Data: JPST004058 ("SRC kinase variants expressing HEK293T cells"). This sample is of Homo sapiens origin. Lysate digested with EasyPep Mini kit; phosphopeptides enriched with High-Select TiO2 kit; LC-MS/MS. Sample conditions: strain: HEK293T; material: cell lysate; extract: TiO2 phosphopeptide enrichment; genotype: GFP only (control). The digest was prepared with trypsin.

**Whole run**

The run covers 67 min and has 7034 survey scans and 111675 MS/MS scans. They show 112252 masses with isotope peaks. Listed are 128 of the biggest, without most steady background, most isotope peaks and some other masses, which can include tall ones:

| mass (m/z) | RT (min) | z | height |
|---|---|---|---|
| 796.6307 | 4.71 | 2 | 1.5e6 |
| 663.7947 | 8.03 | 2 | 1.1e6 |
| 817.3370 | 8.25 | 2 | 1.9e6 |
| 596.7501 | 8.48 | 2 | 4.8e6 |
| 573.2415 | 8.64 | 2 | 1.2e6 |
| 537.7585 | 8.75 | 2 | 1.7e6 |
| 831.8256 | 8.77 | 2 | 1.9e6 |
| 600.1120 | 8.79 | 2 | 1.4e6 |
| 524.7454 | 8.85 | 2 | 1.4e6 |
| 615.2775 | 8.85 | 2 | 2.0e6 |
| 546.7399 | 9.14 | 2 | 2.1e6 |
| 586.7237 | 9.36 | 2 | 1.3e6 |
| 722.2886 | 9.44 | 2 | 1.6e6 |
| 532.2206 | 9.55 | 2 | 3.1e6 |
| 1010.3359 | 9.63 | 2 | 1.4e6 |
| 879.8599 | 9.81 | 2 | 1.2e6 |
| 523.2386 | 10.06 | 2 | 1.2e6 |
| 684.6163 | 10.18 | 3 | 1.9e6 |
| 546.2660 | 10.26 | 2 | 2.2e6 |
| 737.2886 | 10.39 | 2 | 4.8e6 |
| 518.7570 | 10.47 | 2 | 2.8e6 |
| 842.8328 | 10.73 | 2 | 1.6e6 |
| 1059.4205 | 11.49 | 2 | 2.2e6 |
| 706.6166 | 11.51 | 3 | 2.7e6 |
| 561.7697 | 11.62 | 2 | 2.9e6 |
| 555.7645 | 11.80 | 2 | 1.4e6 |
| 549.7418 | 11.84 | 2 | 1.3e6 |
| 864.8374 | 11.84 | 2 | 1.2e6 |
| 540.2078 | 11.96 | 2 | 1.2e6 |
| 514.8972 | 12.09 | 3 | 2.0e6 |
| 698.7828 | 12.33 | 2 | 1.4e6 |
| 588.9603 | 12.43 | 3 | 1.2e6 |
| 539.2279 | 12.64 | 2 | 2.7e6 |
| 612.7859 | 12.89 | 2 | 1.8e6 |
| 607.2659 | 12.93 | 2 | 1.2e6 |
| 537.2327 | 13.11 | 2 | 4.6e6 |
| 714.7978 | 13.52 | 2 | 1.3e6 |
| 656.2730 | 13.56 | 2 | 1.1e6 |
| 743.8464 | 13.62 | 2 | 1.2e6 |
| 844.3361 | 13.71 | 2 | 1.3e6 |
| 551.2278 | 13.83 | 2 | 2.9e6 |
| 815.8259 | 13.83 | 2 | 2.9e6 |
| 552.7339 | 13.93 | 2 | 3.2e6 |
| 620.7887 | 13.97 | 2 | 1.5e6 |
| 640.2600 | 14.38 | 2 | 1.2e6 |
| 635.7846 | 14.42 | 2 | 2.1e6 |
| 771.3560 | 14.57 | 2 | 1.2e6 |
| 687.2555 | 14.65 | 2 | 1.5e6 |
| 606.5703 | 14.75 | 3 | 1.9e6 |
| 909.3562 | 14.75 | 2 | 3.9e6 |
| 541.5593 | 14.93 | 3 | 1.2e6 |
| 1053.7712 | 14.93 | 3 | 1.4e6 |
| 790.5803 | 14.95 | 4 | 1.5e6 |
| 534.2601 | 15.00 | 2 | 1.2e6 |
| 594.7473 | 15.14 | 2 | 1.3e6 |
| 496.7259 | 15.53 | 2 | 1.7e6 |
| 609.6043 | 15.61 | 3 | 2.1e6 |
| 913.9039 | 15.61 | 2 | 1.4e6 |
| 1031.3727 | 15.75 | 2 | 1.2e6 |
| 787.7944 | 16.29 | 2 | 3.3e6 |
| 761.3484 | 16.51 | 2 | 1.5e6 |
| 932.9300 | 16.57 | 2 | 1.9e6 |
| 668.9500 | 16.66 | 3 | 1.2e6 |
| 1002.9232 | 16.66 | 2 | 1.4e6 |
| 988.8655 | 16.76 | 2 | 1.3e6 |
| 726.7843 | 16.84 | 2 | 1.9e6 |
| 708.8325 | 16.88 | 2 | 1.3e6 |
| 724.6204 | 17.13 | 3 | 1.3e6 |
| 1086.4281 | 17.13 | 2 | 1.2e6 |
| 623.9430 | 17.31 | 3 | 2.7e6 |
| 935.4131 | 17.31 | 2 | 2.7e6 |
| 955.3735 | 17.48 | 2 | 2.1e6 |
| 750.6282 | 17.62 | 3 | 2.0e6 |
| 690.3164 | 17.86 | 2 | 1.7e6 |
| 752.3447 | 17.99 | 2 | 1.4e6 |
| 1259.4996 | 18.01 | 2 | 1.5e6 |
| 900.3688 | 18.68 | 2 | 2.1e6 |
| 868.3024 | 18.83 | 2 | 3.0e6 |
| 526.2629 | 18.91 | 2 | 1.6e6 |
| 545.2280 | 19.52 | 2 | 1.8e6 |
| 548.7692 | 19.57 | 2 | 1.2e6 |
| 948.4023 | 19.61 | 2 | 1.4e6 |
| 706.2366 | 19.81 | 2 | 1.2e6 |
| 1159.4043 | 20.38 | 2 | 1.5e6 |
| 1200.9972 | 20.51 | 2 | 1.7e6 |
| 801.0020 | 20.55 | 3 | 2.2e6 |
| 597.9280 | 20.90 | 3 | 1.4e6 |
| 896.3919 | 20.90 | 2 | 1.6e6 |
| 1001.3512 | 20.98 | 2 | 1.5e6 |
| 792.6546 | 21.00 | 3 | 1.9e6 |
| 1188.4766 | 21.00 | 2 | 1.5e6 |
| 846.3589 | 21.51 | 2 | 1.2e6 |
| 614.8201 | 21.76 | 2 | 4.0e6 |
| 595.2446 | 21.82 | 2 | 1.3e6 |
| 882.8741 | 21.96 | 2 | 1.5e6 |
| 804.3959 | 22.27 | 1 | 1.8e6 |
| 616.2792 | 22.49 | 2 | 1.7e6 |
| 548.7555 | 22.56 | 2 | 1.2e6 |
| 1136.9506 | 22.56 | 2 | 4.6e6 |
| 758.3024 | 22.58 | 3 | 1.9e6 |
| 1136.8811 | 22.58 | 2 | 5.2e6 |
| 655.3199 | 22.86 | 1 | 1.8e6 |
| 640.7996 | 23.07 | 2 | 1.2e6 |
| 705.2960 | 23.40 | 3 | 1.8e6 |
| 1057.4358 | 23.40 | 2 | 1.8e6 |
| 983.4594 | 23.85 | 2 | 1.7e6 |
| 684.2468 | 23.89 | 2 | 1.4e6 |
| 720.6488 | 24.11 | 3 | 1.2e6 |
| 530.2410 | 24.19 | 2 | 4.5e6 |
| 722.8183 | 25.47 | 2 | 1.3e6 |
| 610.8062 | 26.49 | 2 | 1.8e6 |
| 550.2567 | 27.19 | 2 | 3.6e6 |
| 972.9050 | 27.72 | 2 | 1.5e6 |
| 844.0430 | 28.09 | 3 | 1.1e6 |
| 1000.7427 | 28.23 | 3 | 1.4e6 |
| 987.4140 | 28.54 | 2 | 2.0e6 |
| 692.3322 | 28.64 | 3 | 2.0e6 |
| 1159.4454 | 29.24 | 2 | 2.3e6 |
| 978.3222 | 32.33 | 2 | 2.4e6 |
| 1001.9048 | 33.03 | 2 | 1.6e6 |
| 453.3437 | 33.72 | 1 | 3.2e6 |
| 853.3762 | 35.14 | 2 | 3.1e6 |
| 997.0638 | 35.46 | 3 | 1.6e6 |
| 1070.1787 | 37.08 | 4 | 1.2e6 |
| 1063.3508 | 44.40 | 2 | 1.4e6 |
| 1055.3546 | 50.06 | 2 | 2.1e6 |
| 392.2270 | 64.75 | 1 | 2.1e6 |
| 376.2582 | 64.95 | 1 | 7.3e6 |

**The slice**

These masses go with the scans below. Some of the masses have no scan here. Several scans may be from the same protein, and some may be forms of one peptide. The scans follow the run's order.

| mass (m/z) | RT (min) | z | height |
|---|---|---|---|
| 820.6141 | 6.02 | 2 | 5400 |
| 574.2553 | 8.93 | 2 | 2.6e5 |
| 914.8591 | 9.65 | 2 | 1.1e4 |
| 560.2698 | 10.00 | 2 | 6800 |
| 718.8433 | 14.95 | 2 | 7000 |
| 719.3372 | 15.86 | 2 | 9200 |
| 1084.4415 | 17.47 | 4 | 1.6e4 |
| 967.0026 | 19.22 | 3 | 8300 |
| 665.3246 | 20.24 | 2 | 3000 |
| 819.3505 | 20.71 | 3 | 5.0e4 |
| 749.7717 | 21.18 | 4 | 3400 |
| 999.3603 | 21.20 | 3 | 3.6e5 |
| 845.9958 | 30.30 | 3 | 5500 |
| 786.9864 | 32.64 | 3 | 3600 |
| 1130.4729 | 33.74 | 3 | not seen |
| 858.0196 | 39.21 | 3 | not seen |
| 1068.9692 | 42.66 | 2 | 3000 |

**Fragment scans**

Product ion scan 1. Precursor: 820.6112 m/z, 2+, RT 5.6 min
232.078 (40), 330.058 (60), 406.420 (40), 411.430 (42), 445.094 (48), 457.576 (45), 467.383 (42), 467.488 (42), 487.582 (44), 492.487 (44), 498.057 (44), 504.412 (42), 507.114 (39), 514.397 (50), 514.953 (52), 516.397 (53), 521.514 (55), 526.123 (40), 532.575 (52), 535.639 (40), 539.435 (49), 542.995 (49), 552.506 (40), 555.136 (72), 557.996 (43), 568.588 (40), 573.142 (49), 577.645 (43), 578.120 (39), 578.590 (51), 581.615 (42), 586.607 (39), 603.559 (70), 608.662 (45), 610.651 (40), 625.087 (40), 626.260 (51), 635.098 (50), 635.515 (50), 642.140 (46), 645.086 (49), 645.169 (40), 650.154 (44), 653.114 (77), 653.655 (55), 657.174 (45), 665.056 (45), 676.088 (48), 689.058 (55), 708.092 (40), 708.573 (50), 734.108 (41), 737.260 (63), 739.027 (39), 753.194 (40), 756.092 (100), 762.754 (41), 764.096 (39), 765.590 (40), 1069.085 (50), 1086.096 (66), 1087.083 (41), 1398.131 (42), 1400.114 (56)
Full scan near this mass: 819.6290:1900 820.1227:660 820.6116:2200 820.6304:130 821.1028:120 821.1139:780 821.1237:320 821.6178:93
Proposed peptide: none found

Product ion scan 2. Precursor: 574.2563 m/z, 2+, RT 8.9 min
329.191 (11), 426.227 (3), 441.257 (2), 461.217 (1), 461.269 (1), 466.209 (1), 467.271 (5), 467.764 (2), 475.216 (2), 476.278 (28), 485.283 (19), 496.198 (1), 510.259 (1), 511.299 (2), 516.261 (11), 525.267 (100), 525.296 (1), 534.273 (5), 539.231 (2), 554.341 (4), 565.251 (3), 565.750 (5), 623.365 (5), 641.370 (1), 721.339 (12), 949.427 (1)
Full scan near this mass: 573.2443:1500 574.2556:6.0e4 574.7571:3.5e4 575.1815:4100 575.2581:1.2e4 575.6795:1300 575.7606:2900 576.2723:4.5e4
Proposed peptide: KRS[Phospho]SLS[Phospho]PGR
Posterior probability: 50%
Next best: KRSS[Phospho]LS[Phospho]PGR (50%)
Same sequence; the site is what is uncertain.
Protein: Probable ATP-dependent RNA helicase DDX23 (DDX23, Q9BUQ8)
Ions assigned (best match):
329.191 11 y(3)
426.227 3 unassigned
441.257 2 b(4)-H3PO4
461.217 1 y(8)-H3PO4++
461.269 1 unassigned
466.209 1 unassigned
467.271 5 unassigned
467.764 2 unassigned
475.216 2 unassigned
476.278 28 unassigned
485.283 19 unassigned
496.198 1 y(4)
510.259 1 unassigned
511.299 2 y(5)-H3PO4
516.261 11 unassigned
525.267 100 precursor-H3PO4++
525.296 1 unassigned
534.273 5 unassigned
539.231 2 b(4)
554.341 4 b(5)-H3PO4
565.251 3 precursor-H2O++
565.750 5 precursor-NH3++
623.365 5 unassigned
641.370 1 unassigned
721.339 12 b(6)-H3PO4
949.427 1 unassigned

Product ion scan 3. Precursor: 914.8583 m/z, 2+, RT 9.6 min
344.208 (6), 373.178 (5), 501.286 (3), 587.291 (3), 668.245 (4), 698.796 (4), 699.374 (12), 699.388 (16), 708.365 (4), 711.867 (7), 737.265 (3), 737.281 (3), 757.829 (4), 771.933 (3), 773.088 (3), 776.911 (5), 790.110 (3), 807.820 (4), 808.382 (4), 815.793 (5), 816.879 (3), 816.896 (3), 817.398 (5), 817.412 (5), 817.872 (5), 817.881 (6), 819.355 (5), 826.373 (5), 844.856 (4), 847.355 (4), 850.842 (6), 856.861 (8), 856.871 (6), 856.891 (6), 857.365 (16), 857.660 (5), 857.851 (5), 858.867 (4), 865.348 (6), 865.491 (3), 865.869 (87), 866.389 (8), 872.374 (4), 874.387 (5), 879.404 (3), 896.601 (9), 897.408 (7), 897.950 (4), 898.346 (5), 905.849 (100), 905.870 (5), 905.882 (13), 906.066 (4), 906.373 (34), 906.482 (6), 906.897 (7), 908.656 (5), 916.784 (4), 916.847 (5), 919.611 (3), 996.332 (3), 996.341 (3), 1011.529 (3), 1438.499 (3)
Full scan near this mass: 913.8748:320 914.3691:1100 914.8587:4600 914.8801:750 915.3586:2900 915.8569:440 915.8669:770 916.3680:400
Proposed peptide: ESRS[Phospho]QS[Phospho]KS[Phospho]PTGTPAR
Posterior probability: 55%
Next best: ES[Phospho]RSQS[Phospho]KS[Phospho]PTGTPAR (25%)
Same sequence; the site is what is uncertain.
Protein: Transformer-2 protein homolog alpha (TRA2A, Q13595), if the peptide is right
Ions assigned (best match):
344.208 6 unassigned
373.178 5 b(3)
501.286 3 y(5)
587.291 3 unassigned
668.245 4 b(5)
698.796 4 unassigned
699.374 12 y(7)
699.388 16 unassigned
708.365 4 unassigned
711.867 7 unassigned
737.265 3 b(6)-H3PO4
737.281 3 unassigned
757.829 4 y(13)-H3PO4++
771.933 3 unassigned
773.088 3 unassigned
776.911 5 unassigned
790.110 3 unassigned
807.820 4 unassigned
808.382 4 unassigned
815.793 5 unassigned
816.879 3 unassigned
816.896 3 unassigned
817.398 5 unassigned
817.412 5 unassigned
817.872 5 unassigned
817.881 6 unassigned
819.355 5 unassigned
826.373 5 unassigned
844.856 4 unassigned
847.355 4 unassigned
850.842 6 unassigned
856.861 8 unassigned
856.871 6 unassigned
856.891 6 unassigned
857.365 16 unassigned
857.660 5 unassigned
857.851 5 unassigned
858.867 4 unassigned
865.348 6 b(7)-H3PO4
865.491 3 unassigned
865.869 87 precursor-H3PO4++
866.389 8 y(8)
872.374 4 unassigned
874.387 5 unassigned
879.404 3 unassigned
896.601 9 unassigned
897.408 7 unassigned
897.950 4 unassigned
898.346 5 unassigned
905.849 100 precursor-H2O++
905.870 5 unassigned
905.882 13 unassigned
906.066 4 unassigned
906.373 34 unassigned
906.482 6 unassigned
906.897 7 unassigned
908.656 5 unassigned
916.784 4 unassigned
916.847 5 unassigned
919.611 3 unassigned
996.332 3 unassigned
996.341 3 unassigned
1011.529 3 unassigned
1438.499 3 y(12)-H2O

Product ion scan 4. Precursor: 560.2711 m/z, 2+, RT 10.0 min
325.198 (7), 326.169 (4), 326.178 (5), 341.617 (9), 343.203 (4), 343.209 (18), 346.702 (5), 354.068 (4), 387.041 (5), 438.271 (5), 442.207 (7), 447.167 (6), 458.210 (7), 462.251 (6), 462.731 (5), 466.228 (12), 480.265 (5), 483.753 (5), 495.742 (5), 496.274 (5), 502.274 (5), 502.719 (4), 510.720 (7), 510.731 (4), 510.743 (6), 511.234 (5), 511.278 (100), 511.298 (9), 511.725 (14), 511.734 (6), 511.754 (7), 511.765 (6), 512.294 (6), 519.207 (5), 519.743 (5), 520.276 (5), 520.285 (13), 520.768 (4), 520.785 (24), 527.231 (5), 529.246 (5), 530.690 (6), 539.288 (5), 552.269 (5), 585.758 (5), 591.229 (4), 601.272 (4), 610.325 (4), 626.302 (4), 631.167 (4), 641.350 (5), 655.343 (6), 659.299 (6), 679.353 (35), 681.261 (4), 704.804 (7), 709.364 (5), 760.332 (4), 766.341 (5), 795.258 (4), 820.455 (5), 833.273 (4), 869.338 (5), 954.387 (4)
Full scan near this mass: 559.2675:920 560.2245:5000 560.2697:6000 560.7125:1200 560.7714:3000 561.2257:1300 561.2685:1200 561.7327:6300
Proposed peptide: TSPRPAS[Phospho]PAR
Posterior probability: 90%
Protein: Histone-lysine N-methyltransferase SETD1A (SETD1A, O15047)
Ions assigned:
325.198 7 y(3)-H2O
326.169 4 unassigned
326.178 5 y(3)-NH3
341.617 9 unassigned
343.203 4 unassigned
343.209 18 y(3)
346.702 5 unassigned
354.068 4 unassigned
387.041 5 unassigned
438.271 5 unassigned
442.207 7 unassigned
447.167 6 unassigned
458.210 7 unassigned
462.251 6 unassigned
462.731 5 unassigned
466.228 12 y(8)++
480.265 5 unassigned
483.753 5 unassigned
495.742 5 unassigned
496.274 5 unassigned
502.274 5 unassigned
502.719 4 unassigned
510.720 7 unassigned
510.731 4 unassigned
510.743 6 unassigned
511.234 5 unassigned
511.278 100 precursor-H3PO4++
511.298 9 a(5)
511.725 14 unassigned
511.734 6 unassigned
511.754 7 unassigned
511.765 6 unassigned
512.294 6 unassigned
519.207 5 unassigned
519.743 5 unassigned
520.276 5 unassigned
520.285 13 unassigned
520.768 4 unassigned
520.785 24 unassigned
527.231 5 unassigned
529.246 5 unassigned
530.690 6 unassigned
539.288 5 b(5)
552.269 5 unassigned
585.758 5 unassigned
591.229 4 unassigned
601.272 4 unassigned
610.325 4 b(6)
626.302 4 unassigned
631.167 4 unassigned
641.350 5 unassigned
655.343 6 unassigned
659.299 6 unassigned
679.353 35 b(7)-H3PO4
681.261 4 unassigned
704.804 7 unassigned
709.364 5 unassigned
760.332 4 unassigned
766.341 5 unassigned
795.258 4 unassigned
820.455 5 unassigned
833.273 4 unassigned
869.338 5 unassigned
954.387 4 unassigned

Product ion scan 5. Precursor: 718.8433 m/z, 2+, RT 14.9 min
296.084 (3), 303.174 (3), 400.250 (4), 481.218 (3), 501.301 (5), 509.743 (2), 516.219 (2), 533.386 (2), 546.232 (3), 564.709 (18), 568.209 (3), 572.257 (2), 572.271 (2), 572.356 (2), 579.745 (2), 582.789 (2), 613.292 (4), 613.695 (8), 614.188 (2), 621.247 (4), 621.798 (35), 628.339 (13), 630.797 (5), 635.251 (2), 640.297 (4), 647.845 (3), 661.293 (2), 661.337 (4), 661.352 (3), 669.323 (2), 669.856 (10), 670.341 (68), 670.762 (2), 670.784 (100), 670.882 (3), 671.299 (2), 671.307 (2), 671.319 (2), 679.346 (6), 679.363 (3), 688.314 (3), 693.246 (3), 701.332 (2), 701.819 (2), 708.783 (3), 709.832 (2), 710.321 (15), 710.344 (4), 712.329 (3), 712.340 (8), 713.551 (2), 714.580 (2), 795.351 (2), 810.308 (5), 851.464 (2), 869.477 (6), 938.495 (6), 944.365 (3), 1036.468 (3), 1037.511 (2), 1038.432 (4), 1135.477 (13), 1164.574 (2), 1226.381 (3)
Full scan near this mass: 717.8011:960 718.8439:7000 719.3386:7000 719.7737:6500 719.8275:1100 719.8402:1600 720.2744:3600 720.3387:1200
Proposed peptide: NGTKS[Phospho]PEAATPVGK
Posterior probability: 90%
Protein: Protein TASOR 2 (TASOR2, Q5VWN6)
Ions assigned:
296.084 3 unassigned
303.174 3 unassigned
400.250 4 y(4)
481.218 3 unassigned
501.301 5 y(5)
509.743 2 y(10)-H2O++
516.219 2 unassigned
533.386 2 unassigned
546.232 3 unassigned
564.709 18 unassigned
568.209 3 b(5)
572.257 2 unassigned
572.271 2 unassigned
572.356 2 unassigned
579.745 2 unassigned
582.789 2 y(11)++
613.292 4 unassigned
613.695 8 unassigned
614.188 2 unassigned
621.247 4 unassigned
621.798 35 unassigned
628.339 13 unassigned
630.797 5 unassigned
635.251 2 unassigned
640.297 4 unassigned
647.845 3 unassigned
661.293 2 unassigned
661.337 4 unassigned
661.352 3 unassigned
669.323 2 unassigned
669.856 10 precursor-H3PO4++
670.341 68 unassigned
670.762 2 unassigned
670.784 100 unassigned
670.882 3 unassigned
671.299 2 unassigned
671.307 2 unassigned
671.319 2 unassigned
679.346 6 unassigned
679.363 3 unassigned
688.314 3 unassigned
693.246 3 unassigned
701.332 2 unassigned
701.819 2 unassigned
708.783 3 unassigned
709.832 2 precursor-H2O++
710.321 15 precursor-NH3++
710.344 4 unassigned
712.329 3 unassigned
712.340 8 unassigned
713.551 2 unassigned
714.580 2 unassigned
795.351 2 unassigned
810.308 5 unassigned
851.464 2 y(9)-H2O
869.477 6 y(9)
938.495 6 y(10)-H3PO4
944.365 3 unassigned
1036.468 3 y(10)
1037.511 2 unassigned
1038.432 4 unassigned
1135.477 13 unassigned
1164.574 2 y(11)
1226.381 3 unassigned

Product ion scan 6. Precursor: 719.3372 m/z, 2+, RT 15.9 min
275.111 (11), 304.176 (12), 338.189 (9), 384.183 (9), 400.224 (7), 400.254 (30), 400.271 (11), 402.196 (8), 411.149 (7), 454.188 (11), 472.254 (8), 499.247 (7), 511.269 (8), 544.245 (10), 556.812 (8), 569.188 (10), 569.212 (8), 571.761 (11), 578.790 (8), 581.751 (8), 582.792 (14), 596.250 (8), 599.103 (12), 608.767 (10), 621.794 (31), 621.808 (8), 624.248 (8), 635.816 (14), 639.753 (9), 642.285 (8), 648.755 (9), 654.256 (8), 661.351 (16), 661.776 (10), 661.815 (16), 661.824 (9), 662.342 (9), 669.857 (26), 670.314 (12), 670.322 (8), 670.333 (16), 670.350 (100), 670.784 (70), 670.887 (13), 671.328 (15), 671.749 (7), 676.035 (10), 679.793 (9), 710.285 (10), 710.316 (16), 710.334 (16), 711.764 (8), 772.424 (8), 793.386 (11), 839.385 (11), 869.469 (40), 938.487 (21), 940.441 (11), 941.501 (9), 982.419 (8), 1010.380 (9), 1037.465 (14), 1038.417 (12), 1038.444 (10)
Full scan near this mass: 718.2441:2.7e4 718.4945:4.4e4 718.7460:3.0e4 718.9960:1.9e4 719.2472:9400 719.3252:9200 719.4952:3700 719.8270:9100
Against scan 5, the neutral mass is about 0.99 Da heavier. Recurring here: scan 5's y(4) and y(9). Moved by the same mass: scan 5's b(5) to 569.19.
Proposed peptide: N[Deamidated]GT[Phospho]KSPEAATPVGK
Posterior probability: 70%
Protein: Protein TASOR 2 (TASOR2, Q5VWN6), if the peptide is right
Ions assigned:
275.111 11 unassigned
304.176 12 unassigned
338.189 9 unassigned
384.183 9 b(4)-H3PO4
400.224 7 unassigned
400.254 30 y(4)
400.271 11 unassigned
402.196 8 unassigned
411.149 7 unassigned
454.188 11 unassigned
472.254 8 unassigned
499.247 7 unassigned
511.269 8 unassigned
544.245 10 unassigned
556.812 8 unassigned
569.188 10 b(5)
569.212 8 unassigned
571.761 11 unassigned
578.790 8 unassigned
581.751 8 unassigned
582.792 14 unassigned
596.250 8 unassigned
599.103 12 unassigned
608.767 10 b(12)-H2O++
621.794 31 unassigned
621.808 8 unassigned
624.248 8 unassigned
635.816 14 unassigned
639.753 9 unassigned
642.285 8 unassigned
648.755 9 unassigned
654.256 8 unassigned
661.351 16 unassigned
661.776 10 unassigned
661.815 16 unassigned
661.824 9 y(13)++
662.342 9 unassigned
669.857 26 unassigned
670.314 12 unassigned
670.322 8 unassigned
670.333 16 unassigned
670.350 100 precursor-H3PO4++
670.784 70 unassigned
670.887 13 unassigned
671.328 15 unassigned
671.749 7 unassigned
676.035 10 unassigned
679.793 9 unassigned
710.285 10 unassigned
710.316 16 unassigned
710.334 16 precursor-H2O++
711.764 8 unassigned
772.424 8 y(8)
793.386 11 unassigned
839.385 11 b(9)-H3PO4
869.469 40 y(9)
938.487 21 y(10)-H2O
940.441 11 b(10)-H3PO4
941.501 9 unassigned
982.419 8 unassigned
1010.380 9 unassigned
1037.465 14 unassigned
1038.417 12 b(10)
1038.444 10 unassigned

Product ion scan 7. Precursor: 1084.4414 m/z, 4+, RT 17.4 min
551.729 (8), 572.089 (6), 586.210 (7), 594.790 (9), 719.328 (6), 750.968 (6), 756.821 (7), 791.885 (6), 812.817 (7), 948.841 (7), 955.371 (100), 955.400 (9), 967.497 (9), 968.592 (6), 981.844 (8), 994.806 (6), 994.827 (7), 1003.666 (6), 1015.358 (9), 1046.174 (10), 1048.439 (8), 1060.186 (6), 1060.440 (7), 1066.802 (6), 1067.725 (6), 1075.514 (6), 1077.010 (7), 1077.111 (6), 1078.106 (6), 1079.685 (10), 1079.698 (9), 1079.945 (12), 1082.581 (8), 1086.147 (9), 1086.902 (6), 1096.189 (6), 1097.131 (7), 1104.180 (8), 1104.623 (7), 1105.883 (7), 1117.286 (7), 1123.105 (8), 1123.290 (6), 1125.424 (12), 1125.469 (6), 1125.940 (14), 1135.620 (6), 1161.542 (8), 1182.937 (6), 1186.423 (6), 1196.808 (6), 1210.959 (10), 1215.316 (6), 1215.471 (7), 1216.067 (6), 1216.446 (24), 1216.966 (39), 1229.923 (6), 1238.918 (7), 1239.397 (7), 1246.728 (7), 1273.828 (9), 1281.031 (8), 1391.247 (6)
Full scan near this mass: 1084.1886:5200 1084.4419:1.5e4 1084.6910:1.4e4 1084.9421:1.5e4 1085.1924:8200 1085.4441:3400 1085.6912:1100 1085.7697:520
Proposed peptide: no reliable match

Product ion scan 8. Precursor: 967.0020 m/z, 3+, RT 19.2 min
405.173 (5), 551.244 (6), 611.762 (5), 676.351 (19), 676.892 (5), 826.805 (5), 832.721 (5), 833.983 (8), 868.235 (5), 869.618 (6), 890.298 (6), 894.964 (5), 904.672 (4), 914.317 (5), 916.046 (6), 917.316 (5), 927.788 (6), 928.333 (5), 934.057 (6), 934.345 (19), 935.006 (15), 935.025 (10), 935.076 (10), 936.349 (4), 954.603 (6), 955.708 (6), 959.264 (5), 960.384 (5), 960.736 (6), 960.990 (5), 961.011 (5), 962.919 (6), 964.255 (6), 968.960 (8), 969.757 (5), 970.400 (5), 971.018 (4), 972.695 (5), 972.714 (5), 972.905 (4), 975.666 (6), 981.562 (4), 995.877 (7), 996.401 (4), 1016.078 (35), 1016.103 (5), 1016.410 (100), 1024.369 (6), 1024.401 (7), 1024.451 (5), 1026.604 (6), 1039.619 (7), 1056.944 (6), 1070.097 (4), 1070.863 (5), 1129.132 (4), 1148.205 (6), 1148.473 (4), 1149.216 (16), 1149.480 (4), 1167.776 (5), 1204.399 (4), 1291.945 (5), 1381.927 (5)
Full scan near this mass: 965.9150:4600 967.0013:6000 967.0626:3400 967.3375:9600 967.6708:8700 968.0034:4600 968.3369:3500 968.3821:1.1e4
Proposed peptide: AFGESS[Phospho]TES[Phospho]DEEEEEGC[Carbamidomethyl]GHTHC[Carbamidomethyl]VR
Posterior probability: 10%
Next best: AFGESSTES[Phospho]DEEEEEGC[Carbamidomethyl]GHT[Phospho]HC[Carbamidomethyl]VR (10%); AFGESST[Phospho]ES[Phospho]DEEEEEGC[Carbamidomethyl]GHTHC[Carbamidomethyl]VR (5%); AFGESS[Phospho]TESDEEEEEGC[Carbamidomethyl]GHT[Phospho]HC[Carbamidomethyl]VR (5%)
Same sequence; the site is what is uncertain.
Protein: E3 ubiquitin-protein ligase PPP1R11 (PPP1R11, O60927), if the peptide is right
Ions assigned (best match):
405.173 5 b(4)
551.244 6 unassigned
611.762 5 unassigned
676.351 19 unassigned
676.892 5 unassigned
826.805 5 unassigned
832.721 5 unassigned
833.983 8 unassigned
868.235 5 unassigned
869.618 6 unassigned
890.298 6 unassigned
894.964 5 unassigned
904.672 4 unassigned
914.317 5 unassigned
916.046 6 unassigned
917.316 5 unassigned
927.788 6 unassigned
928.333 5 unassigned
934.057 6 unassigned
934.345 19 precursor-H3PO4+++
935.006 15 unassigned
935.025 10 unassigned
935.076 10 unassigned
936.349 4 unassigned
954.603 6 unassigned
955.708 6 unassigned
959.264 5 unassigned
960.384 5 unassigned
960.736 6 unassigned
960.990 5 precursor-H2O+++
961.011 5 unassigned
962.919 6 unassigned
964.255 6 unassigned
968.960 8 unassigned
969.757 5 unassigned
970.400 5 unassigned
971.018 4 unassigned
972.695 5 unassigned
972.714 5 unassigned
972.905 4 unassigned
975.666 6 unassigned
981.562 4 unassigned
995.877 7 unassigned
996.401 4 unassigned
1016.078 35 unassigned
1016.103 5 unassigned
1016.410 100 unassigned
1024.369 6 unassigned
1024.401 7 unassigned
1024.451 5 unassigned
1026.604 6 unassigned
1039.619 7 unassigned
1056.944 6 unassigned
1070.097 4 unassigned
1070.863 5 unassigned
1129.132 4 unassigned
1148.205 6 unassigned
1148.473 4 unassigned
1149.216 16 unassigned
1149.480 4 unassigned
1167.776 5 unassigned
1204.399 4 y(19)++
1291.945 5 y(22)-H3PO4++
1381.927 5 unassigned

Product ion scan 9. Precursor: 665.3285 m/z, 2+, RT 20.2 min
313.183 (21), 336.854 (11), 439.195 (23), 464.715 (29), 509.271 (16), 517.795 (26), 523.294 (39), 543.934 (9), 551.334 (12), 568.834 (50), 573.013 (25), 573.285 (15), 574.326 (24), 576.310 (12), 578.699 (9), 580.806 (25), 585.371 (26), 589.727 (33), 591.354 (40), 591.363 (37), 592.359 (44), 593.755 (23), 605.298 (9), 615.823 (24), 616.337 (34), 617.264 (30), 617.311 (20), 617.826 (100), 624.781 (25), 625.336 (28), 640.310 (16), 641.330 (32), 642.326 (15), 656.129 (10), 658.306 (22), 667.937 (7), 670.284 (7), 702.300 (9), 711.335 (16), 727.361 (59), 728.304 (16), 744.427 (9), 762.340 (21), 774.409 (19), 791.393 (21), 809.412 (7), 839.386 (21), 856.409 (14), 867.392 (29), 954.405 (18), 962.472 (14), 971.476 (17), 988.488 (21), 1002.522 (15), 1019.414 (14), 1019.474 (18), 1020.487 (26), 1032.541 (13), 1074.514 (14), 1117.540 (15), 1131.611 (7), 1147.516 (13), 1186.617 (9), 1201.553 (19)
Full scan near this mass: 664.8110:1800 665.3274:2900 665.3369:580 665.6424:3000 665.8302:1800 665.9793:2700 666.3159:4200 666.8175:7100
Proposed peptide: KETVNS[Phospho]PAIYK
Posterior probability: 90%
Next best: KET[Phospho]VNSPAIYK (5%)
Same sequence; the site is what is uncertain.
Protein: Probable U3 small nucleolar RNA-associated protein 11 (UTP11, Q9Y3A2)
Ions assigned (best match):
313.183 21 unassigned
336.854 11 unassigned
439.195 23 unassigned
464.715 29 unassigned
509.271 16 unassigned
517.795 26 unassigned
523.294 39 unassigned
543.934 9 unassigned
551.334 12 unassigned
568.834 50 unassigned
573.013 25 unassigned
573.285 15 unassigned
574.326 24 y(5)-NH3
576.310 12 unassigned
578.699 9 unassigned
580.806 25 unassigned
585.371 26 unassigned
589.727 33 unassigned
591.354 40 y(5)
591.363 37 unassigned
592.359 44 unassigned
593.755 23 unassigned
605.298 9 unassigned
615.823 24 unassigned
616.337 34 precursor-H3PO4++
617.264 30 unassigned
617.311 20 unassigned
617.826 100 unassigned
624.781 25 unassigned
625.336 28 unassigned
640.310 16 unassigned
641.330 32 b(6)-H3PO4
642.326 15 unassigned
656.129 10 unassigned
658.306 22 unassigned
667.937 7 unassigned
670.284 7 unassigned
702.300 9 unassigned
711.335 16 unassigned
727.361 59 unassigned
728.304 16 unassigned
744.427 9 unassigned
762.340 21 unassigned
774.409 19 y(7)-H3PO4
791.393 21 unassigned
809.412 7 b(8)-H3PO4
839.386 21 unassigned
856.409 14 unassigned
867.392 29 unassigned
954.405 18 unassigned
962.472 14 unassigned
971.476 17 y(8)
988.488 21 unassigned
1002.522 15 unassigned
1019.414 14 unassigned
1019.474 18 unassigned
1020.487 26 b(9)
1032.541 13 unassigned
1074.514 14 unassigned
1117.540 15 unassigned
1131.611 7 unassigned
1147.516 13 unassigned
1186.617 9 unassigned
1201.553 19 y(10)

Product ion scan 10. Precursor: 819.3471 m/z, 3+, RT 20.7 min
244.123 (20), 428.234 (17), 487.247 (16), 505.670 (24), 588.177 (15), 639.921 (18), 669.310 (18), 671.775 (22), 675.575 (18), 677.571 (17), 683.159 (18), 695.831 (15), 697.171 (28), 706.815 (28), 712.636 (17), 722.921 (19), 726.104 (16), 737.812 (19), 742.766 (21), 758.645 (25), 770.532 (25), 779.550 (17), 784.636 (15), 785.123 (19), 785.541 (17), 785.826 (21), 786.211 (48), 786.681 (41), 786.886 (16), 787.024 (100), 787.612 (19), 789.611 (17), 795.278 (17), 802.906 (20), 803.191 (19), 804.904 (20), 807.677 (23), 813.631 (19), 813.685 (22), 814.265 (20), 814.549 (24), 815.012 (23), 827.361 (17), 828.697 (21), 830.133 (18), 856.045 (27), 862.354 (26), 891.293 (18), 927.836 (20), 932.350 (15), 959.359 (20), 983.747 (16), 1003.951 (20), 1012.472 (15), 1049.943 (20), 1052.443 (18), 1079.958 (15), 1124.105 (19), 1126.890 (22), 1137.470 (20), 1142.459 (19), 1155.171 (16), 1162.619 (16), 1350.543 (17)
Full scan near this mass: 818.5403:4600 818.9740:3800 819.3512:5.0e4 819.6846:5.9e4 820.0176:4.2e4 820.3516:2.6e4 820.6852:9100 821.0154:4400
Proposed peptide: no reliable match

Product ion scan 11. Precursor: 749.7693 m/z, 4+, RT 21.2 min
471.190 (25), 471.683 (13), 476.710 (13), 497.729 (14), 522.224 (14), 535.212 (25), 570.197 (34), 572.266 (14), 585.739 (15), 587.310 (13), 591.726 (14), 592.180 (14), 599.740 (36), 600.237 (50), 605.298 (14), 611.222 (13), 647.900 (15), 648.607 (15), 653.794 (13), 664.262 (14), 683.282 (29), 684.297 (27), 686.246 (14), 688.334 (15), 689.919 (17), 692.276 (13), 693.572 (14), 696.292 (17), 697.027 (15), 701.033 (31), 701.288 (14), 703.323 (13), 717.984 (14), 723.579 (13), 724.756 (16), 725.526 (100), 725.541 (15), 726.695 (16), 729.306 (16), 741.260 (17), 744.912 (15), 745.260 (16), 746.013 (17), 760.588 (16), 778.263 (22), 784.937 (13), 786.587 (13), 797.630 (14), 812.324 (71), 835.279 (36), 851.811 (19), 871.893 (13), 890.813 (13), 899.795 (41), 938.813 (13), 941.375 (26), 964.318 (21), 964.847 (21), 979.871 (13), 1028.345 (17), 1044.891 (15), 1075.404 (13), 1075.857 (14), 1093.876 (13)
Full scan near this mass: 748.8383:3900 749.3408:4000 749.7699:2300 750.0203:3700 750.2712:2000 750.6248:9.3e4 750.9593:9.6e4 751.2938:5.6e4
Proposed peptide: MHDGELEEQEEDDEKS[Phospho]DS[Phospho]EGGDLDK
Posterior probability: 90%
Protein: Midasin (MDN1, Q9NU22)
Ions assigned:
471.190 25 b(8)++
471.683 13 unassigned
476.710 13 unassigned
497.729 14 unassigned
522.224 14 unassigned
535.212 25 b(9)++
570.197 34 b(5)
572.266 14 unassigned
585.739 15 unassigned
587.310 13 unassigned
591.726 14 unassigned
592.180 14 unassigned
599.740 36 b(10)++
600.237 50 b(10)++ isotope
605.298 14 unassigned
611.222 13 unassigned
647.900 15 unassigned
648.607 15 unassigned
653.794 13 unassigned
664.262 14 b(11)++
683.282 29 b(6)
684.297 27 unassigned
686.246 14 unassigned
688.334 15 unassigned
689.919 17 unassigned
692.276 13 unassigned
693.572 14 unassigned
696.292 17 unassigned
697.027 15 unassigned
701.033 31 unassigned
701.288 14 unassigned
703.323 13 unassigned
717.984 14 unassigned
723.579 13 unassigned
724.756 16 unassigned
725.526 100 unassigned
725.541 15 unassigned
726.695 16 unassigned
729.306 16 unassigned
741.260 17 unassigned
744.912 15 unassigned
745.260 16 precursor-H2O++++
746.013 17 unassigned
760.588 16 unassigned
778.263 22 unassigned
784.937 13 unassigned
786.587 13 unassigned
797.630 14 unassigned
812.324 71 b(7)
835.279 36 y(14)++
851.811 19 unassigned
871.893 13 unassigned
890.813 13 y(15)-H2O++
899.795 41 y(15)++
938.813 13 unassigned
941.375 26 b(8)
964.318 21 y(16)++
964.847 21 unassigned
979.871 13 unassigned
1028.345 17 y(17)++
1044.891 15 unassigned
1075.404 13 unassigned
1075.857 14 unassigned
1093.876 13 unassigned

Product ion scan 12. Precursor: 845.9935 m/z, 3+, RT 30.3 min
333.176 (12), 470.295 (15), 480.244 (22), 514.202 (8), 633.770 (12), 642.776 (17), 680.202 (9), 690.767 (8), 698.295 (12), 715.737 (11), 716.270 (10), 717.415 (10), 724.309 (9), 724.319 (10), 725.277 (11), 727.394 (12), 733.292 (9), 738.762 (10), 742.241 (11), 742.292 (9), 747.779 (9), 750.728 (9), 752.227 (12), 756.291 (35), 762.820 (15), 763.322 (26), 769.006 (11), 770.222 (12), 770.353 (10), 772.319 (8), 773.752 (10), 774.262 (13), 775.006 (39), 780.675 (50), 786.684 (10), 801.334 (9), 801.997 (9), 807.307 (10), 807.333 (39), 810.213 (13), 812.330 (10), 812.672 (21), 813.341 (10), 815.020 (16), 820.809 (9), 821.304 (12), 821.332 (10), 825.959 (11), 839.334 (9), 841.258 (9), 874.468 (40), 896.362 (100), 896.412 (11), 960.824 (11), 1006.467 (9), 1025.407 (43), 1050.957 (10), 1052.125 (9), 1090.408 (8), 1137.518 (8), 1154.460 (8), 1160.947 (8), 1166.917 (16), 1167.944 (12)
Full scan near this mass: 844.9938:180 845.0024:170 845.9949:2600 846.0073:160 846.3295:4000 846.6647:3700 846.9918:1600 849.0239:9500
Proposed peptide: KLVEEQFSS[Phospho]S[Phospho]SEEGDEDFEGK
Posterior probability: 25%
Next best: KLVEEQFS[Phospho]S[Phospho]SSEEGDEDFEGK (20%); KLVEEQFS[Phospho]SS[Phospho]SEEGDEDFEGK (20%); KLVEEQFS[Phospho]SSS[Phospho]EEGDEDFEGK (15%)
Same sequence; the site is what is uncertain.
Protein: NF-X1-type zinc finger protein NFXL1 (NFXL1, Q6ZNB6), if the peptide is right
Ions assigned (best match):
333.176 12 y(3)
470.295 15 b(4)
480.244 22 y(4)
514.202 8 unassigned
633.770 12 unassigned
642.776 17 b(11)-H3PO4++
680.202 9 unassigned
690.767 8 unassigned
698.295 12 unassigned
715.737 11 unassigned
716.270 10 unassigned
717.415 10 unassigned
724.309 9 unassigned
724.319 10 y(6)
725.277 11 unassigned
727.394 12 b(6)
733.292 9 unassigned
738.762 10 unassigned
742.241 11 unassigned
742.292 9 unassigned
747.779 9 b(12)-NH3++
750.728 9 unassigned
752.227 12 unassigned
756.291 35 b(12)++
762.820 15 unassigned
763.322 26 unassigned
769.006 11 unassigned
770.222 12 unassigned
770.353 10 unassigned
772.319 8 unassigned
773.752 10 unassigned
774.262 13 unassigned
775.006 39 unassigned
780.675 50 unassigned
786.684 10 unassigned
801.334 9 unassigned
801.997 9 unassigned
807.307 10 unassigned
807.333 39 unassigned
810.213 13 unassigned
812.330 10 unassigned
812.672 21 unassigned
813.341 10 precursor-H3PO4+++
815.020 16 unassigned
820.809 9 b(13)++
821.304 12 b(13)++ isotope
821.332 10 y(7)-H2O
825.959 11 unassigned
839.334 9 y(7)
841.258 9 unassigned
874.468 40 b(7)
896.362 100 y(8)
896.412 11 unassigned
960.824 11 y(16)-NH3++
1006.467 9 unassigned
1025.407 43 y(9)
1050.957 10 unassigned
1052.125 9 unassigned
1090.408 8 unassigned
1137.518 8 unassigned
1154.460 8 y(10)
1160.947 8 unassigned
1166.917 16 b(19)++
1167.944 12 unassigned

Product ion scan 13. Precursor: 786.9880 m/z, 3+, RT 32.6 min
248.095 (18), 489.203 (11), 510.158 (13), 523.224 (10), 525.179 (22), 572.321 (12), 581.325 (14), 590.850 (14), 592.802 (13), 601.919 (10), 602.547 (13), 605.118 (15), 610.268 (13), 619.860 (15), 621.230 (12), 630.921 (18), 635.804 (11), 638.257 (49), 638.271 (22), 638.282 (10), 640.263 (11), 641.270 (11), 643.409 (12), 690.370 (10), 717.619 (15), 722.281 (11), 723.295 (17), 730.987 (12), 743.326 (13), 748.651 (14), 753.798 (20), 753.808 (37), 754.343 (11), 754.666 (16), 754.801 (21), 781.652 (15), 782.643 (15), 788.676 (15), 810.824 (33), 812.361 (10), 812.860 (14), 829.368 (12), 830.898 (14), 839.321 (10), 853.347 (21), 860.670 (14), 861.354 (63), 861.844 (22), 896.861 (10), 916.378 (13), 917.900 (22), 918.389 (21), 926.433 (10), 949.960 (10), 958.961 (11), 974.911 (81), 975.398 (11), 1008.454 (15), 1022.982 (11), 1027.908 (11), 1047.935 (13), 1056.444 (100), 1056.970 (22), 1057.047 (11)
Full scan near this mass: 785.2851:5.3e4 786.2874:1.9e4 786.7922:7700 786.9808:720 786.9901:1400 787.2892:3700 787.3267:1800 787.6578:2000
Proposed peptide: SC[Carbamidomethyl]YNLTNPSDSGRGS[Phospho]S[Phospho]LLDR
Posterior probability: 25%
Next best: SC[Carbamidomethyl]YNLTNPS[Phospho]DS[Phospho]GRGSSLLDR (20%); SC[Carbamidomethyl]YNLTNPS[Phospho]DSGRGSS[Phospho]LLDR (10%); SC[Carbamidomethyl]YNLTNPSDS[Phospho]GRGSS[Phospho]LLDR (10%)
Same sequence; the site is what is uncertain.
Protein: Tetratricopeptide repeat protein 7B (TTC7B, Q86TV6), if the peptide is right
Ions assigned (best match):
248.095 18 unassigned
489.203 11 unassigned
510.158 13 unassigned
523.224 10 y(8)-H2O++
525.179 22 b(4)
572.321 12 unassigned
581.325 14 unassigned
590.850 14 unassigned
592.802 13 unassigned
601.919 10 unassigned
602.547 13 unassigned
605.118 15 unassigned
610.268 13 a(5)
619.860 15 unassigned
621.230 12 b(5)-NH3
630.921 18 unassigned
635.804 11 unassigned
638.257 49 b(5)
638.271 22 unassigned
638.282 10 unassigned
640.263 11 unassigned
641.270 11 unassigned
643.409 12 unassigned
690.370 10 unassigned
717.619 15 unassigned
722.281 11 b(6)-NH3
723.295 17 unassigned
730.987 12 unassigned
743.326 13 unassigned
748.651 14 unassigned
753.798 20 y(13)++
753.808 37 unassigned
754.343 11 unassigned
754.666 16 unassigned
754.801 21 unassigned
781.652 15 unassigned
782.643 15 unassigned
788.676 15 unassigned
810.824 33 y(14)++
812.361 10 y(15)-H3PO4++
812.860 14 y(15)-H3PO4++ isotope
829.368 12 unassigned
830.898 14 unassigned
839.321 10 unassigned
853.347 21 b(7)
860.670 14 unassigned
861.354 63 y(15)++
861.844 22 unassigned
896.861 10 unassigned
916.378 13 unassigned
917.900 22 y(16)++
918.389 21 unassigned
926.433 10 unassigned
949.960 10 unassigned
958.961 11 unassigned
974.911 81 y(17)++
975.398 11 unassigned
1008.454 15 unassigned
1022.982 11 unassigned
1027.908 11 unassigned
1047.935 13 y(18)-NH3++
1056.444 100 y(18)++
1056.970 22 unassigned
1057.047 11 unassigned

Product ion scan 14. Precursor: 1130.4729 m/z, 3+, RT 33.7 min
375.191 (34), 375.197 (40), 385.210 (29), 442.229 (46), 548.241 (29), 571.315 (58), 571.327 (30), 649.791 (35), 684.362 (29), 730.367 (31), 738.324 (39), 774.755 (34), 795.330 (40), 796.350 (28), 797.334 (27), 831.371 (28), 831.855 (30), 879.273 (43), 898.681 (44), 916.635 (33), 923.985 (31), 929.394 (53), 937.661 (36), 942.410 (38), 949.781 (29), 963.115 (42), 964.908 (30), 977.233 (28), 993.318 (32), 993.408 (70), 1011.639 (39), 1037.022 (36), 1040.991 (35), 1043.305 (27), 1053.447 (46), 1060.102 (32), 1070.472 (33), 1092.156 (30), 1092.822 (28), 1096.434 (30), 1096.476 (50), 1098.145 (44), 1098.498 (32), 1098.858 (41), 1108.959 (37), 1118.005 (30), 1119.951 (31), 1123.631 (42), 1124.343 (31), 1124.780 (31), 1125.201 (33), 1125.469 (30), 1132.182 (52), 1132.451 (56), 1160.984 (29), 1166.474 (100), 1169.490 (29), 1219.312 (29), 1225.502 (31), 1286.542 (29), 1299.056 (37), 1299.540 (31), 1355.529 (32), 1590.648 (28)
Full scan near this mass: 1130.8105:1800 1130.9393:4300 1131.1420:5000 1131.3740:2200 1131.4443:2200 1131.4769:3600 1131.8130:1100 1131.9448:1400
Proposed peptide: GGVEVLESC[Carbamidomethyl]QGSSNGAQDQEASEQFGS[Phospho]PVAER
Posterior probability: 90%
Protein: RNA N(6)-adenosine-methyltransferase METTL16 (METTL16, Q86W50)
Ions assigned:
375.191 34 unassigned
375.197 40 y(3)
385.210 29 GVEV internal
442.229 46 b(5)
548.241 29 unassigned
571.315 58 y(5)
571.327 30 unassigned
649.791 35 unassigned
684.362 29 b(7)
730.367 31 unassigned
738.324 39 y(6)
774.755 34 unassigned
795.330 40 y(7)
796.350 28 unassigned
797.334 27 unassigned
831.371 28 unassigned
831.855 30 unassigned
879.273 43 unassigned
898.681 44 unassigned
916.635 33 unassigned
923.985 31 unassigned
929.394 53 y(16)++
937.661 36 unassigned
942.410 38 y(8)
949.781 29 unassigned
963.115 42 unassigned
964.908 30 y(17)++
977.233 28 unassigned
993.318 32 unassigned
993.408 70 y(18)++
1011.639 39 unassigned
1037.022 36 unassigned
1040.991 35 unassigned
1043.305 27 unassigned
1053.447 46 y(9)-NH3
1060.102 32 unassigned
1070.472 33 y(9)
1092.156 30 unassigned
1092.822 28 unassigned
1096.434 30 unassigned
1096.476 50 unassigned
1098.145 44 unassigned
1098.498 32 b(11)-H2O
1098.858 41 unassigned
1108.959 37 unassigned
1118.005 30 unassigned
1119.951 31 unassigned
1123.631 42 unassigned
1124.343 31 unassigned
1124.780 31 unassigned
1125.201 33 unassigned
1125.469 30 unassigned
1132.182 52 unassigned
1132.451 56 unassigned
1160.984 29 unassigned
1166.474 100 unassigned
1169.490 29 unassigned
1219.312 29 unassigned
1225.502 31 unassigned
1286.542 29 y(11)
1299.056 37 unassigned
1299.540 31 unassigned
1355.529 32 unassigned
1590.648 28 unassigned

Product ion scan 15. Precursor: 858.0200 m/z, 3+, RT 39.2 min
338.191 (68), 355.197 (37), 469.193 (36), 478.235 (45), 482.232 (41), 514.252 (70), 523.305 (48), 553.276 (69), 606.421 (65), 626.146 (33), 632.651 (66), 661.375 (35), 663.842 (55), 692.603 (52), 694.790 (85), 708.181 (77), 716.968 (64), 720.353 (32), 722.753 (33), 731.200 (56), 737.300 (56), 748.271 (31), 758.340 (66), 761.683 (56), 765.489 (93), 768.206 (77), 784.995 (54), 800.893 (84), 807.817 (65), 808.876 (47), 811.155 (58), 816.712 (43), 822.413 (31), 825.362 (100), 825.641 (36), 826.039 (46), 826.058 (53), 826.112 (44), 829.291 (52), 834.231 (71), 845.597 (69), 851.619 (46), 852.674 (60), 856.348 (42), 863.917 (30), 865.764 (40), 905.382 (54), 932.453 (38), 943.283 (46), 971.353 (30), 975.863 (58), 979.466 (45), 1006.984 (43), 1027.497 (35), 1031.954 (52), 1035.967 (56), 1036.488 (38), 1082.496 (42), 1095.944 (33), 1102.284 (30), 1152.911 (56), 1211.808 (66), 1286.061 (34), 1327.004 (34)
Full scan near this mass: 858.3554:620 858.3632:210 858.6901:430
Proposed peptide: GY[Phospho]NSDDNLC[Carbamidomethyl]EPSLEFEVPNHR
Posterior probability: 30%
Next best: GYNS[Phospho]DDNLC[Carbamidomethyl]EPSLEFEVPNHR (25%)
Same sequence; the site is what is uncertain.
Protein: Protein Daple (CCDC88C, Q9P219), if the peptide is right
Ions assigned (best match):
338.191 68 unassigned
355.197 37 unassigned
469.193 36 unassigned
478.235 45 unassigned
482.232 41 unassigned
514.252 70 y(8)++
523.305 48 unassigned
553.276 69 unassigned
606.421 65 unassigned
626.146 33 unassigned
632.651 66 unassigned
661.375 35 unassigned
663.842 55 unassigned
692.603 52 unassigned
694.790 85 unassigned
708.181 77 unassigned
716.968 64 unassigned
720.353 32 unassigned
722.753 33 unassigned
731.200 56 unassigned
737.300 56 unassigned
748.271 31 unassigned
758.340 66 unassigned
761.683 56 unassigned
765.489 93 unassigned
768.206 77 unassigned
784.995 54 unassigned
800.893 84 unassigned
807.817 65 unassigned
808.876 47 unassigned
811.155 58 unassigned
816.712 43 unassigned
822.413 31 unassigned
825.362 100 precursor-H3PO4+++
825.641 36 unassigned
826.039 46 unassigned
826.058 53 unassigned
826.112 44 unassigned
829.291 52 unassigned
834.231 71 unassigned
845.597 69 unassigned
851.619 46 unassigned
852.674 60 unassigned
856.348 42 unassigned
863.917 30 y(14)++
865.764 40 unassigned
905.382 54 unassigned
932.453 38 unassigned
943.283 46 unassigned
971.353 30 unassigned
975.863 58 unassigned
979.466 45 unassigned
1006.984 43 unassigned
1027.497 35 y(8)
1031.954 52 unassigned
1035.967 56 y(17)++
1036.488 38 unassigned
1082.496 42 unassigned
1095.944 33 unassigned
1102.284 30 unassigned
1152.911 56 unassigned
1211.808 66 unassigned
1286.061 34 unassigned
1327.004 34 unassigned

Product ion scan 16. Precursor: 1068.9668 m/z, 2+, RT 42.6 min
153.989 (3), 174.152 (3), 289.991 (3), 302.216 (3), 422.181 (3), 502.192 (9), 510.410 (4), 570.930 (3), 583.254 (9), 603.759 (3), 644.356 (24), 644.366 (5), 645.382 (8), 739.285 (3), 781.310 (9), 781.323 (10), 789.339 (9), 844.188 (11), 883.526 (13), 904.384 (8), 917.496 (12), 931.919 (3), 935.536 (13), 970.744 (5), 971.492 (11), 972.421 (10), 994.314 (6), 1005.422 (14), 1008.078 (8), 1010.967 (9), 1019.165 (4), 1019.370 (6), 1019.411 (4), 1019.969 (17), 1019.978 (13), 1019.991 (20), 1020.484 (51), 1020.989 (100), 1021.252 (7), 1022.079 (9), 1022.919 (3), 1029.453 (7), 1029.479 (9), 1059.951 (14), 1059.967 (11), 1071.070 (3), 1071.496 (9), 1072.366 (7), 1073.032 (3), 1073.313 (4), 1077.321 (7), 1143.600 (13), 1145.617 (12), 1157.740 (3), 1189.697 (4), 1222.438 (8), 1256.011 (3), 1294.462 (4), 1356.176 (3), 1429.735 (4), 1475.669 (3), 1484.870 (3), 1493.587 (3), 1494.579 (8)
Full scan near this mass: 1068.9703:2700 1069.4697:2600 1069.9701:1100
Proposed peptide: KS[Phospho]STVS[Phospho]EDVEATVPMLQR
Posterior probability: 35%
Next best: KSS[Phospho]TVS[Phospho]EDVEATVPMLQR (35%); KSST[Phospho]VS[Phospho]EDVEATVPMLQR (10%)
Same sequence; the site is what is uncertain.
Protein: Volume-regulated anion channel subunit LRRC8A (LRRC8A, Q8IWT6)
Ions assigned (best match):
153.989 3 unassigned
174.152 3 unassigned
289.991 3 unassigned
302.216 3 unassigned
422.181 3 unassigned
502.192 9 unassigned
510.410 4 unassigned
570.930 3 unassigned
583.254 9 b(5)
603.759 3 unassigned
644.356 24 y(5)
644.366 5 unassigned
645.382 8 unassigned
739.285 3 unassigned
781.310 9 b(7)-H3PO4
781.323 10 unassigned
789.339 9 unassigned
844.188 11 unassigned
883.526 13 unassigned
904.384 8 unassigned
917.496 12 unassigned
931.919 3 unassigned
935.536 13 unassigned
970.744 5 unassigned
971.492 11 unassigned
972.421 10 unassigned
994.314 6 b(8)
1005.422 14 unassigned
1008.078 8 unassigned
1010.967 9 unassigned
1019.165 4 unassigned
1019.370 6 unassigned
1019.411 4 unassigned
1019.969 17 unassigned
1019.978 13 precursor-H3PO4++
1019.991 20 unassigned
1020.484 51 unassigned
1020.989 100 unassigned
1021.252 7 unassigned
1022.079 9 unassigned
1022.919 3 unassigned
1029.453 7 unassigned
1029.479 9 unassigned
1059.951 14 unassigned
1059.967 11 precursor-H2O++
1071.070 3 unassigned
1071.496 9 unassigned
1072.366 7 unassigned
1073.032 3 unassigned
1073.313 4 unassigned
1077.321 7 unassigned
1143.600 13 y(10)
1145.617 12 unassigned
1157.740 3 unassigned
1189.697 4 unassigned
1222.438 8 b(10)
1256.011 3 unassigned
1294.462 4 unassigned
1356.176 3 unassigned
1429.735 4 unassigned
1475.669 3 unassigned
1484.870 3 unassigned
1493.587 3 b(13)
1494.579 8 unassigned

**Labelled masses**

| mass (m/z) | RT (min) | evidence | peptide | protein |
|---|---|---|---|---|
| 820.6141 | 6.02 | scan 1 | no label | - |
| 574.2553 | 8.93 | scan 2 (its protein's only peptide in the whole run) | KRS[Phospho]SLS[Phospho]PGR (site uncertain) | DDX23 (rests on one peptide) |
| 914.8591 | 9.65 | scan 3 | ESRS[Phospho]QS[Phospho]KS[Phospho]PTGTPAR (uncertain) | TRA2A, if the peptide is right |
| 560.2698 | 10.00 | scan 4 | TSPRPAS[Phospho]PAR | SETD1A |
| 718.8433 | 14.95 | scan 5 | NGTKS[Phospho]PEAATPVGK | TASOR2 |
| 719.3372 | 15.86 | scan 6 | N[Deamidated]GT[Phospho]KSPEAATPVGK (uncertain) | TASOR2, if the peptide is right |
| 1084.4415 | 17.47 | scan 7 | no label | - |
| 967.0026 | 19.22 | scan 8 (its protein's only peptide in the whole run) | AFGESS[Phospho]TES[Phospho]DEEEEEGC[Carbamidomethyl]GHTHC[Carbamidomethyl]VR (only a guess) | PPP1R11, if the peptide is right (rests on one peptide) |
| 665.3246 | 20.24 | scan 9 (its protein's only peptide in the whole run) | KETVNS[Phospho]PAIYK (site uncertain) | UTP11 (rests on one peptide) |
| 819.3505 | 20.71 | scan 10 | no label | - |
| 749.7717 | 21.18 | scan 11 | MHDGELEEQEEDDEKS[Phospho]DS[Phospho]EGGDLDK | MDN1 |
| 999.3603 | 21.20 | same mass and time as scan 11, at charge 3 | MHDGELEEQEEDDEKS[Phospho]DS[Phospho]EGGDLDK | MDN1 |
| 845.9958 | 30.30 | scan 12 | KLVEEQFSS[Phospho]S[Phospho]SEEGDEDFEGK (only a guess) | NFXL1, if the peptide is right |
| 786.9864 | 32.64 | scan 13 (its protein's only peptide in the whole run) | SC[Carbamidomethyl]YNLTNPSDSGRGS[Phospho]S[Phospho]LLDR (only a guess) | TTC7B, if the peptide is right (rests on one peptide) |
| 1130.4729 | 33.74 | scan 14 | GGVEVLESC[Carbamidomethyl]QGSSNGAQDQEASEQFGS[Phospho]PVAER | METTL16 |
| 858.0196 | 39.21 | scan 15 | GY[Phospho]NSDDNLC[Carbamidomethyl]EPSLEFEVPNHR (only a guess) | CCDC88C, if the peptide is right |
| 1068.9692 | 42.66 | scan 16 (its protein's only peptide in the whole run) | KS[Phospho]STVS[Phospho]EDVEATVPMLQR (site uncertain) | LRRC8A (rests on one peptide) |